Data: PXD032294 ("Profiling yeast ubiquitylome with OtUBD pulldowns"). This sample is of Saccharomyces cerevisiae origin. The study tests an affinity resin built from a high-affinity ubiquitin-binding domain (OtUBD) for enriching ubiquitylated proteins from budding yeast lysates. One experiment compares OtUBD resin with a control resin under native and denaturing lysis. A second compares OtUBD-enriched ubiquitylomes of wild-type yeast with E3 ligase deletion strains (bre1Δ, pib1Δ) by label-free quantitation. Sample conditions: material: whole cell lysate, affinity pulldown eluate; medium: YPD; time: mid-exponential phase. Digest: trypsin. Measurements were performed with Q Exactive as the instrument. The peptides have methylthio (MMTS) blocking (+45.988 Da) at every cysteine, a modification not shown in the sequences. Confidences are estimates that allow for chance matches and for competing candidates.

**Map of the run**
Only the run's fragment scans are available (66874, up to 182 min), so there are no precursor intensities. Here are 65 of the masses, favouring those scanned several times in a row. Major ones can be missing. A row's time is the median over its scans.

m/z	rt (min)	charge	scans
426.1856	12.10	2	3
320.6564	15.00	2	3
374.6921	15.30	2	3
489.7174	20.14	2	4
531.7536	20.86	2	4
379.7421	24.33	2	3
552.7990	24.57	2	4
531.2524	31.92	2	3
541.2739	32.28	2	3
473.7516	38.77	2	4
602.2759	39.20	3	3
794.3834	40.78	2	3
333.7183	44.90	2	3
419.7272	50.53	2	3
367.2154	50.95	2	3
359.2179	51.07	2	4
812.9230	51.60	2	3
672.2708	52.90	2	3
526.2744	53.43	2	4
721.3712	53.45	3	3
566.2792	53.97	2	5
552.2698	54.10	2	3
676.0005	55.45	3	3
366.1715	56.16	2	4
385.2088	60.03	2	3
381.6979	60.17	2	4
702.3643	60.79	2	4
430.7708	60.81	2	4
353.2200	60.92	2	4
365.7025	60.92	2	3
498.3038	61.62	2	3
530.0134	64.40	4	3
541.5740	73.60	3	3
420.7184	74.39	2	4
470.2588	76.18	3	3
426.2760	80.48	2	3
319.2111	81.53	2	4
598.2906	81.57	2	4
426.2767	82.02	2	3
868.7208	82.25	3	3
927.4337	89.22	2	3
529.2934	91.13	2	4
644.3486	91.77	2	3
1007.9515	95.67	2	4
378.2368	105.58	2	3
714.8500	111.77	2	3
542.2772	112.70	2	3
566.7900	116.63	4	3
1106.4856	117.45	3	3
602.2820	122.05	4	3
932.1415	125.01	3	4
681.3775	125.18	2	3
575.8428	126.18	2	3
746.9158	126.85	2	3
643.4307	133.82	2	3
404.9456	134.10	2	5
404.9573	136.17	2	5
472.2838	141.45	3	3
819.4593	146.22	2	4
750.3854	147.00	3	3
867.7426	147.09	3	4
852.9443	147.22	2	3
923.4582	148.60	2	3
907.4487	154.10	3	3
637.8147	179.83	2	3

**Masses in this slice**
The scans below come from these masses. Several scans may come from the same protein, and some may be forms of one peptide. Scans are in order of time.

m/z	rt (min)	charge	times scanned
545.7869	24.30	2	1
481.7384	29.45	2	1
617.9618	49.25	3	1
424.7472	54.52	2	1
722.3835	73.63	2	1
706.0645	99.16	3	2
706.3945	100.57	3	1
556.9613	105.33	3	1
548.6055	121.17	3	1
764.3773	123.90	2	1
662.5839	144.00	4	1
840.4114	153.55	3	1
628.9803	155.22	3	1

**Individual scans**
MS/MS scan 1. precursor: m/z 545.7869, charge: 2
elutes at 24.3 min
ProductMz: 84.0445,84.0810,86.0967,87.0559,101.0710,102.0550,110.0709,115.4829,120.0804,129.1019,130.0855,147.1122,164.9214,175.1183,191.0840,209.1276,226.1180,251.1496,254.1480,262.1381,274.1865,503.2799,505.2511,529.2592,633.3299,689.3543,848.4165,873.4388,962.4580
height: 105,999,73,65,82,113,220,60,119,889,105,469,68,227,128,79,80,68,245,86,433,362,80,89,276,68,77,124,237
Ions assigned:
Imm-Q-NH3 84.04
Imm-K-NH3 84.08
Imm-N 87.06
Imm-Q 101.07
Imm-F 120.08
y1-H2O 129.10
y1-NH3 130.09
y1 147.11
b2-NH3 226.12
y5 633.33
y7 848.42
y8 962.46
First choice: KNQSPQNFK
Confidence: almost certain

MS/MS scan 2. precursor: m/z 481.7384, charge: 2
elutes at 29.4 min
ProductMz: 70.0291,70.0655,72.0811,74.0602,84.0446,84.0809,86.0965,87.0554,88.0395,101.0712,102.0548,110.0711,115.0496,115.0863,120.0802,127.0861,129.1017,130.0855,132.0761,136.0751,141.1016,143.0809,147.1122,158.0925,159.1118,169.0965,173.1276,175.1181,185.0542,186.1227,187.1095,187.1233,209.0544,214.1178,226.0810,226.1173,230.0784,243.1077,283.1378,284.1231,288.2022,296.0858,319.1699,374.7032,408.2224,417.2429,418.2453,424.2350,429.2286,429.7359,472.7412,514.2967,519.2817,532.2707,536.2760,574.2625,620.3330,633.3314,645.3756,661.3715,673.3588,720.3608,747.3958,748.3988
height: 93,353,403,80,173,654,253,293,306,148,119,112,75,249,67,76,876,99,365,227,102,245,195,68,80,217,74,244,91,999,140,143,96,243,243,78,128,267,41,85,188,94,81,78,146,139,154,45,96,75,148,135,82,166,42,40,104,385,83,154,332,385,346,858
Ions assigned:
Imm-P 70.07
Imm-Q-NH3 84.04
Imm-K-NH3 84.08
a1 87.06
Imm-Q 101.07
Imm-F 120.08
y1-H2O 129.10
y1-NH3 130.09
y1 147.11
b2-NH3 226.08
b2 243.11
y3 408.22
y4 536.28
y5 633.33
y6 720.36
First choice: NQSPQNFK
Confidence: almost certain

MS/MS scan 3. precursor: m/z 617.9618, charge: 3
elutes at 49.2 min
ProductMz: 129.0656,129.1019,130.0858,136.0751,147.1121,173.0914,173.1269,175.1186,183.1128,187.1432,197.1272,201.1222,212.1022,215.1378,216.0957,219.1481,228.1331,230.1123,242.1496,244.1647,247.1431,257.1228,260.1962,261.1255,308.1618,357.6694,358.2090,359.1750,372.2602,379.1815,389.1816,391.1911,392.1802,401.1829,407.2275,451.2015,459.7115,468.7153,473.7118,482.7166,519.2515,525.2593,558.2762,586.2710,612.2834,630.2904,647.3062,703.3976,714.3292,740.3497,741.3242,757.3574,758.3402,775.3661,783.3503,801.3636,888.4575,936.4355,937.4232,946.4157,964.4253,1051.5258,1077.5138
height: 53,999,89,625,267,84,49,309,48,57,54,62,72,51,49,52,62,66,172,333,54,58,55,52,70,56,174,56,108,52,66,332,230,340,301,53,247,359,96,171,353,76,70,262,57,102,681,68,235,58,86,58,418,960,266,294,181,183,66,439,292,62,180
Ions assigned:
Imm-Y 136.08
internal-LS-CO 173.13
y1 175.12
internal-LS-H2O 183.11
a2 197.13
internal-LS 201.12
internal-QS 216.10
internal-IQ 242.15
internal-QQ 257.12
b6^2+ 357.67
y6-H2O^2+ 379.18
y3 391.19
b7-H2O^2+ 392.18
b7^2+ 401.18
b8-H2O^2+ 473.71
b8^2+ 482.72
y4 519.25
a5 558.28
b5 586.27
precursor-NH3^3+ 612.28
y5-NH3 630.29
y5 647.31
b6 714.33
y6-H2O 757.36
y6-NH3 758.34
y6 775.37
b7-H2O 783.35
b7 801.36
y7 888.46
a8 936.44
b8-H2O 946.42
b8 964.43
y8 1051.53
b9 1077.51
First choice: [Gln->pyro-Glu]-QLSHHQSYIQQQSER
Confidence: almost certain

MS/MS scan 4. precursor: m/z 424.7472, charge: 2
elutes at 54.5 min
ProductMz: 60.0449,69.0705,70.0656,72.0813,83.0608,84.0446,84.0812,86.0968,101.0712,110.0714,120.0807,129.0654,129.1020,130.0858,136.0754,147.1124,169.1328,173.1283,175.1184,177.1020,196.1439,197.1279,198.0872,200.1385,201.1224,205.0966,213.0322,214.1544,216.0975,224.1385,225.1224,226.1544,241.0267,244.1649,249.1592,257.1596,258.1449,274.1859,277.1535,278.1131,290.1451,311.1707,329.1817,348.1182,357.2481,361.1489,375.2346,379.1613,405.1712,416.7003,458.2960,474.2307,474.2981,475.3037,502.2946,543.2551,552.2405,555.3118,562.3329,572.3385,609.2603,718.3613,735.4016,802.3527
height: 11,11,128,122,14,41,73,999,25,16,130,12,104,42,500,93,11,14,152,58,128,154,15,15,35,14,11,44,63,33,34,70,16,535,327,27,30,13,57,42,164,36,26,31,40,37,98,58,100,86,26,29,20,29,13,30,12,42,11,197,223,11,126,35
Ions assigned:
Imm-P 70.07
Imm-K-NH3 84.08
Imm-L/I 86.10
y1-H2O 129.10
y1-NH3 130.09
Imm-Y 136.08
y1 147.11
internal-NT-H2O 198.09
internal-NT 216.10
y2-H2O 226.15
y2 244.16
a2 249.16
b2 277.15
internal-YN 278.11
internal-NTL-H2O 311.17
internal-NTL 329.18
y3 357.25
internal-YNT-H2O 361.15
internal-YNT 379.16
y4 458.30
b4-H2O 474.23
y5-NH3 555.31
y5 572.34
y6 735.40
First choice: LYNTLPK
Confidence: almost certain

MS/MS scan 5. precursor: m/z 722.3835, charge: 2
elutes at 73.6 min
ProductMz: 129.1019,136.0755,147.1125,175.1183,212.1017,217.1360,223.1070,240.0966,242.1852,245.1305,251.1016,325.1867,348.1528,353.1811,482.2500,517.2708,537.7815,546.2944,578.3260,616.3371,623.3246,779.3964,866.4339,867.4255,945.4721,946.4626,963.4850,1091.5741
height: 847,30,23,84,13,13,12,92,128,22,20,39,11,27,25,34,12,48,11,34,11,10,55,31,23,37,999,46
Ions assigned:
Imm-Y 136.08
y1 175.12
a2 212.10
internal-SY-CO 223.11
b2 240.10
internal-IK 242.19
internal-SY 251.10
a3 325.19
internal-PSY 348.15
b3 353.18
y8^2+ 482.25
y4 517.27
y9-NH3^2+ 537.78
y9^2+ 546.29
b5 578.33
y5 616.34
y6 779.40
y7 866.43
y8-H2O 945.47
y8-NH3 946.46
y8 963.49
y9 1091.57
First choice: [Gln->pyro-Glu]-QQIKPSYVNVER
Confidence: almost certain

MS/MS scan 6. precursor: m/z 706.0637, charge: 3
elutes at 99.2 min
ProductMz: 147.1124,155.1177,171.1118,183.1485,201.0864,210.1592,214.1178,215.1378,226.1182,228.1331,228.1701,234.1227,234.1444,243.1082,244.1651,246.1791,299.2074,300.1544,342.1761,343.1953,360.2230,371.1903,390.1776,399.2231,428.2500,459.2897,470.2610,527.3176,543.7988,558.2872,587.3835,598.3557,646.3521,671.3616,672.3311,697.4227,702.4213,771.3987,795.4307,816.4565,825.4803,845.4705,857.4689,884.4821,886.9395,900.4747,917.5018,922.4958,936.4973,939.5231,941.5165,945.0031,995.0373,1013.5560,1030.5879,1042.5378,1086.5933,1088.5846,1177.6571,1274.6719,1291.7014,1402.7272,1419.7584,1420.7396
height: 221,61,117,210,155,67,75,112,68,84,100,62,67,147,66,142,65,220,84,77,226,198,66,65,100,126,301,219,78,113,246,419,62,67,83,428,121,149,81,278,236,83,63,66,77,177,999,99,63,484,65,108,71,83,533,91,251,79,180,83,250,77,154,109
Ions assigned:
y1 147.11
internal-VA 171.11
internal-AE 201.09
b2-H2O 210.16
internal-VN 214.12
internal-IT 215.14
internal-VQ 228.13
b2 228.17
internal-QN 243.11
y2 246.18
b3 299.21
internal-VAE 300.15
internal-VQN 342.18
y3-NH3 343.20
y3 360.22
internal-AEVA 371.19
internal-QNF 390.18
internal-VAEV 399.22
b4 428.25
y4 459.29
b9^2+ 470.26
b5 527.32
b10^2+ 543.80
y5 587.38
b6 598.36
y11^2+ 646.35
b7 697.42
y14^2+ 795.43
y7 816.46
b8 825.48
y8-NH3 900.47
y8 917.50
b9-NH3 922.50
y17-NH3^2+ 936.50
b9 939.52
y17^2+ 945.00
y9-NH3 1013.56
y9 1030.59
b10 1086.59
y10 1177.66
y11-NH3 1274.67
y11 1291.70
y12-NH3 1402.73
y12 1419.76
First choice: KVAEVAVQNFITNDKVNVK
Confidence: almost certain

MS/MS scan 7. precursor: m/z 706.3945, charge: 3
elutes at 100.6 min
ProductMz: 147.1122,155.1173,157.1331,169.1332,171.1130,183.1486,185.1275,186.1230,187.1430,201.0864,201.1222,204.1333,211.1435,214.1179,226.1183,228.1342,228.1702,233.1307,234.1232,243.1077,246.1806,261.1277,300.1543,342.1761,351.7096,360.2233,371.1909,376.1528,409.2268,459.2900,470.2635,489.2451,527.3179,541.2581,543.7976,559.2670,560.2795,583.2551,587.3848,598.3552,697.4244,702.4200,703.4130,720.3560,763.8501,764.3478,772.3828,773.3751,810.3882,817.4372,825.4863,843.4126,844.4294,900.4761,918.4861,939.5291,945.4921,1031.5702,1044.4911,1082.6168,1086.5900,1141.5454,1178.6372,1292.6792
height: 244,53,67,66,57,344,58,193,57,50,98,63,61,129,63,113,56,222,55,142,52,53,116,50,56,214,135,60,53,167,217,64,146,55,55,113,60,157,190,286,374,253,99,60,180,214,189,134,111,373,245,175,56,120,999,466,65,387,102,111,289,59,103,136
Compared with scan 6, this peptide measures about 0.99 Da heavier. The peaks in common include that scan's b9^2+, b10, b10^2+, y1, y2, y3, y4 and y5. Shifted by that mass: that scan's y7 to 817.44, y8 to 918.49, y9 to 1031.57, y10 to 1178.64, y11 to 1292.68.
Ions assigned:
y1 147.11
internal-VA 171.11
internal-VN-CO 186.12
internal-AE 201.09
b2-NH3 211.14
internal-VN 214.12
internal-VQ 228.13
b2 228.17
internal-QN 243.11
y2 246.18
internal-VAE 300.15
internal-VQN 342.18
y6^2+ 351.71
y3 360.22
internal-AEVA 371.19
y7^2+ 409.23
y4 459.29
b9^2+ 470.26
internal-VQNF 489.25
b5 527.32
b10^2+ 543.80
y5 587.38
b6 598.36
b7 697.42
y6 702.42
y7 817.44
b8 825.49
y8-H2O 900.48
y8 918.49
b9 939.53
y17^2+ 945.49
y9 1031.57
b10 1086.59
y10 1178.64
y11 1292.68
First choice: KVAEVAVQNFITN[Deamidated]DKVNVK
Confidence: almost certain

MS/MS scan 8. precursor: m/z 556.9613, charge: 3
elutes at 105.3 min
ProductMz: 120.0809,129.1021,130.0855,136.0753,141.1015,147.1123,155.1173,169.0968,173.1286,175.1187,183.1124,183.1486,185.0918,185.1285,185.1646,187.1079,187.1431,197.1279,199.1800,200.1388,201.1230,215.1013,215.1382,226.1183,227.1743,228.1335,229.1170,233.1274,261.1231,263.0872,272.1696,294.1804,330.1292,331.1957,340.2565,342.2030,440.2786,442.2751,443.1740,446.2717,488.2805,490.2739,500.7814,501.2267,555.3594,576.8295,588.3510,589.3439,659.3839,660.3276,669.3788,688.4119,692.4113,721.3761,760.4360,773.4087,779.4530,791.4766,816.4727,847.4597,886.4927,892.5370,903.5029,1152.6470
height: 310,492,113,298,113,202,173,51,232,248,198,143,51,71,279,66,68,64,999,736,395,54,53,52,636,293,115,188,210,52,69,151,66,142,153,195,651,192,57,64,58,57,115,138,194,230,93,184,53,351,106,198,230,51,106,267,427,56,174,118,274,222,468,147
Ions assigned:
Imm-Y 136.08
y1 175.12
a2 200.14
b2 228.13
y2 272.17
y4 442.28
y5 555.36
y10^2+ 576.83
y6 692.41
y13^2+ 721.38
y7 779.45
y8 892.54
y10 1152.65
First choice: NLSSDPYLSHLVAPR
Confidence: almost certain

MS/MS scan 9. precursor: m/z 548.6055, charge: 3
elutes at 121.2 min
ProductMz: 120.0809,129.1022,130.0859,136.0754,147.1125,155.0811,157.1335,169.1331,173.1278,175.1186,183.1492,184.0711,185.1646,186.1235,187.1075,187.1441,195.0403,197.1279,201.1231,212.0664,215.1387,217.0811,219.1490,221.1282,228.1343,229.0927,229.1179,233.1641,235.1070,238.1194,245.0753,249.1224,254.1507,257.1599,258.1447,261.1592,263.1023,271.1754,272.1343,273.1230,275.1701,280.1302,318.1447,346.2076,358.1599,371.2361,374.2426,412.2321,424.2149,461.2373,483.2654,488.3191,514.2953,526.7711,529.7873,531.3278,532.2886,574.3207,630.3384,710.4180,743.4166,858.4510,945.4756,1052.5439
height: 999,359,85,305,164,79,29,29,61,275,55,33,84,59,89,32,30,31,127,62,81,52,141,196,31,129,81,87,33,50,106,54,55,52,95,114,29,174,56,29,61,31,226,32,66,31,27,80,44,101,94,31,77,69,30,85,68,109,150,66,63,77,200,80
Ions assigned:
Imm-F 120.08
y1-H2O 129.10
y1-NH3 130.09
y1 147.11
b2-NH3 212.07
b2 229.09
y2-H2O 257.16
y2-NH3 258.14
y2 275.17
internal-LDE 358.16
y3 412.23
y4 483.27
y9^2+ 529.79
y5 630.34
y6 743.42
y7 858.45
y8 945.48
First choice: NNLDEISDIFAHQK
Confidence: almost certain

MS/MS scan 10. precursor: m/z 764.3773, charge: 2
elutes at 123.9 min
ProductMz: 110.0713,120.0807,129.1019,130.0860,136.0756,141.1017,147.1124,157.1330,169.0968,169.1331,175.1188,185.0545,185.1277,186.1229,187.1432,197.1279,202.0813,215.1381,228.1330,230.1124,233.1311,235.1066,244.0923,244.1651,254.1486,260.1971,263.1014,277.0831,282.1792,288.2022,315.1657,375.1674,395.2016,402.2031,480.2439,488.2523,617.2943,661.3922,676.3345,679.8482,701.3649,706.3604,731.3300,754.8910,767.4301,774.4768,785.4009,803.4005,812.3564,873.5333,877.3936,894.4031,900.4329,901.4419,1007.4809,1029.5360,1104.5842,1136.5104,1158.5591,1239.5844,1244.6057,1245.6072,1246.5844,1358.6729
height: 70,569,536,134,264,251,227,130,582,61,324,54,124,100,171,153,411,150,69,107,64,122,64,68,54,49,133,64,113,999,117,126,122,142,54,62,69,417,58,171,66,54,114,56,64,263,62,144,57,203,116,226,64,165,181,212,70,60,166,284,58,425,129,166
Ions assigned:
Imm-F 120.08
Imm-Y 136.08
y1 175.12
b2 277.08
y2 288.20
y5 661.39
y6 774.48
y9 1104.58
First choice: M[Oxidation]EFSNEIPIYIR
Confidence: almost certain

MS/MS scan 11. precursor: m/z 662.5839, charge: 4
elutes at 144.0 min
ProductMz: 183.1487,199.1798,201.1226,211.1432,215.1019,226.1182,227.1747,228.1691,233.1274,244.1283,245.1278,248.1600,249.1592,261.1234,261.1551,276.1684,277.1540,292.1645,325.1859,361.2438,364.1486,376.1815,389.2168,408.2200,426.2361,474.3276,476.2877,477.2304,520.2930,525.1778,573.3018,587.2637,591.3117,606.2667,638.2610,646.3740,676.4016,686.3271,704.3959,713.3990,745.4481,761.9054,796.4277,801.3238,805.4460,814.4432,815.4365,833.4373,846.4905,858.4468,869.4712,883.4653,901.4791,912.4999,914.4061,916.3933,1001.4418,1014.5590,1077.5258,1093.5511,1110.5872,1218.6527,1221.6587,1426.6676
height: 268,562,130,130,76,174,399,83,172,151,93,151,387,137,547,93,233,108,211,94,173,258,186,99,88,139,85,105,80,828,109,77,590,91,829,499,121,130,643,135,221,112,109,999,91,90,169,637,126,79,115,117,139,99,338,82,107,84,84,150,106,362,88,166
Ions assigned:
internal-VT 201.12
b2-NH3 211.14
b2 228.17
internal-PY-CO 233.13
y2-NH3 244.13
internal-LY-CO 249.16
internal-PY 261.12
y2 261.16
internal-LY 277.15
internal-YK 292.16
internal-PIN 325.19
internal-TFD 364.15
y3 376.18
internal-PYK 389.22
b7-H2O^2+ 408.22
internal-PINT 426.24
b4 476.29
internal-TFDI 477.23
y4 525.18
b5-H2O 573.30
b5 591.31
y5 638.26
a6 676.40
b6 704.40
internal-PYKPIN 713.40
y6 801.32
a7 805.45
b7 833.44
b15-H2O^2+ 858.45
y7 914.41
y8 1001.44
b9 1093.55
y12 1426.67
First choice: KVTFDIEPYKPINTSLYLCDNK
Confidence: almost certain

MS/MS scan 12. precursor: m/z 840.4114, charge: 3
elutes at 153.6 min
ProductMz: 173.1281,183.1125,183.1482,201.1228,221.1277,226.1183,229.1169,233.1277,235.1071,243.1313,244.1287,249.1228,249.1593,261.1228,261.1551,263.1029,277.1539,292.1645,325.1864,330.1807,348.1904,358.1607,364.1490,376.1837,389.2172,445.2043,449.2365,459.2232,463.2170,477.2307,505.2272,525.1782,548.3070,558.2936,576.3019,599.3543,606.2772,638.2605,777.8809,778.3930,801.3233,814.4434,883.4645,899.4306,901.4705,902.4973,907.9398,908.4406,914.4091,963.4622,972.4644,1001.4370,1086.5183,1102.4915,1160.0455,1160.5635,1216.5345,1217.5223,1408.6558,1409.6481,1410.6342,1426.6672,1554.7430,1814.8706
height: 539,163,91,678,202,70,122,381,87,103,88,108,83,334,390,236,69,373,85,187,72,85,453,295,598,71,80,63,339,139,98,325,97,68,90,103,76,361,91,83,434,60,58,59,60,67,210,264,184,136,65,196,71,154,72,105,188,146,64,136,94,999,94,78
Compared with scan 11, this peptide measures about 128.09 Da lighter. Shared peaks include that scan's y2, y3, y4, y5, y6, y7, y8 and y12. Shifted by that mass: scan 11's b4 to 348.19 (b3 here), b5 to 463.22 (b4 here), b6 to 576.30 (b5 here).
Ions assigned:
a2 173.13
b2-H2O 183.11
b2 201.12
internal-TF-CO 221.13
internal-DI 229.12
internal-PY-CO 233.13
internal-FD-CO 235.11
internal-IE 243.13
y2-NH3 244.13
internal-TF 249.12
internal-LY-CO 249.16
internal-PY 261.12
y2 261.16
internal-FD 263.10
internal-LY 277.15
internal-YK 292.16
internal-PIN 325.19
b3-H2O 330.18
b3 348.19
internal-DIE 358.16
internal-TFD 364.15
y3 376.18
internal-PYK 389.22
b4-H2O 445.20
b4 463.22
internal-TFDI 477.23
internal-FDIE 505.23
y4 525.18
a5 548.31
b5-H2O 558.29
b5 576.30
internal-PYKPI 599.35
y5 638.26
y13^2+ 777.88
y6 801.32
y15-NH3^2+ 899.43
y15^2+ 907.94
y15^2+ M+1 908.44
y7 914.41
y16-H2O^2+ 963.46
y16^2+ 972.46
y8 1001.44
y18^2+ 1086.52
y9 1102.49
y19^2+ 1160.05
y10 1216.53
y12-H2O 1408.66
y12-NH3 1409.65
y12 1426.67
y13 1554.74
y15 1814.87
First choice: VTFDIEPYKPINTSLYLCDNK
Confidence: almost certain

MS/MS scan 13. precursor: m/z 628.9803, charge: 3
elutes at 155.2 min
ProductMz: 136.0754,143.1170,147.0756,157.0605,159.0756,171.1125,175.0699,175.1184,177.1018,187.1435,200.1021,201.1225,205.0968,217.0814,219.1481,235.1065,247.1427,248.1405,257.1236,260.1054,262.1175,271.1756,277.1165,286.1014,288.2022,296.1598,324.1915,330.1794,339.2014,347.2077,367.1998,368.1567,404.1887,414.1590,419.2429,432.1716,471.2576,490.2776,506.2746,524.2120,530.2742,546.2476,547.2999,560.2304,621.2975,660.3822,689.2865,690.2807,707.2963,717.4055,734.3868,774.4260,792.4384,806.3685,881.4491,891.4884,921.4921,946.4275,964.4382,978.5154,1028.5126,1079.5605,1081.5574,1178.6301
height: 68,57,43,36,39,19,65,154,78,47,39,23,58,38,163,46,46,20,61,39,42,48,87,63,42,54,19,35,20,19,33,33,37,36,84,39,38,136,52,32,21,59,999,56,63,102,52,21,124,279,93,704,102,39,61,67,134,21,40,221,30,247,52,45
Ions assigned:
internal-GI-CO 143.12
a2 147.08
b2-H2O 157.06
internal-TG 159.08
internal-GI 171.11
b2 175.07
y1 175.12
internal-GF-CO 177.10
internal-AQ 200.10
internal-VT 201.12
internal-GF 205.10
internal-SE 217.08
internal-FV-CO 219.15
internal-FV 247.14
internal-GAQ 257.12
internal-GAM 260.11
internal-GFG 262.12
y2-NH3 271.18
b3-H2O 286.10
y2 288.20
internal-GAQF 404.19
b5-H2O 414.16
y3 419.24
b5 432.17
y4 490.28
y5-NH3 530.27
y5 547.30
b6 560.23
y6 660.38
b7-H2O 689.29
b7 707.30
y7 717.41
y8 774.43
b8 806.37
y9 921.49
b10-H2O 946.43
b10 964.44
y10 978.52
y11 1079.56
y12 1178.63
First choice: SSEGAQFVTGFGGIGAMLR
Confidence: almost certain

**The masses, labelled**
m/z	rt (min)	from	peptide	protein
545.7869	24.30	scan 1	KNQSPQNFK	LSM12
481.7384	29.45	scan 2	NQSPQNFK	LSM12
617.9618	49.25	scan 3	[Gln->pyro-Glu]-QLSHHQSYIQQQSER	IRA2
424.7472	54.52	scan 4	LYNTLPK	SUP45
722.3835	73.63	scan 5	[Gln->pyro-Glu]-QQIKPSYVNVER	LSM12
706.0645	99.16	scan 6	KVAEVAVQNFITNDKVNVK	SUP45
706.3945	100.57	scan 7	KVAEVAVQNFITN[Deamidated]DKVNVK	SUP45
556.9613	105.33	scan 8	NLSSDPYLSHLVAPR	IRA2
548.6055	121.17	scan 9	NNLDEISDIFAHQK	IRA2
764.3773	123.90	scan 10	M[Oxidation]EFSNEIPIYIR	IRA2
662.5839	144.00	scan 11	KVTFDIEPYKPINTSLYLCDNK	SUP45
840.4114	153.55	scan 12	VTFDIEPYKPINTSLYLCDNK	SUP45
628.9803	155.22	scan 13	SSEGAQFVTGFGGIGAMLR	SUP45

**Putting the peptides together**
- Scans 1, 2 and 5: 3 peptides of Protein LSM12 (LSM12, P38828). These scans cover residues 44-52 and 77-88 of its 187 residues.
- Scans 3, 8, 9 and 10: 4 peptides of Inhibitory regulator protein IRA2 (IRA2, P19158). These scans cover residues 431-445, 931-945, 1998-2009 and 2612-2625 of its 3079 residues.
- Scans 4, 6, 7, 11, 12 and 13: 5 peptides of Eukaryotic peptide chain release factor subunit 1 (SUP45, P12385). These scans cover residues 81-87, 106-127, 201-219 and 391-409 of its 437 residues.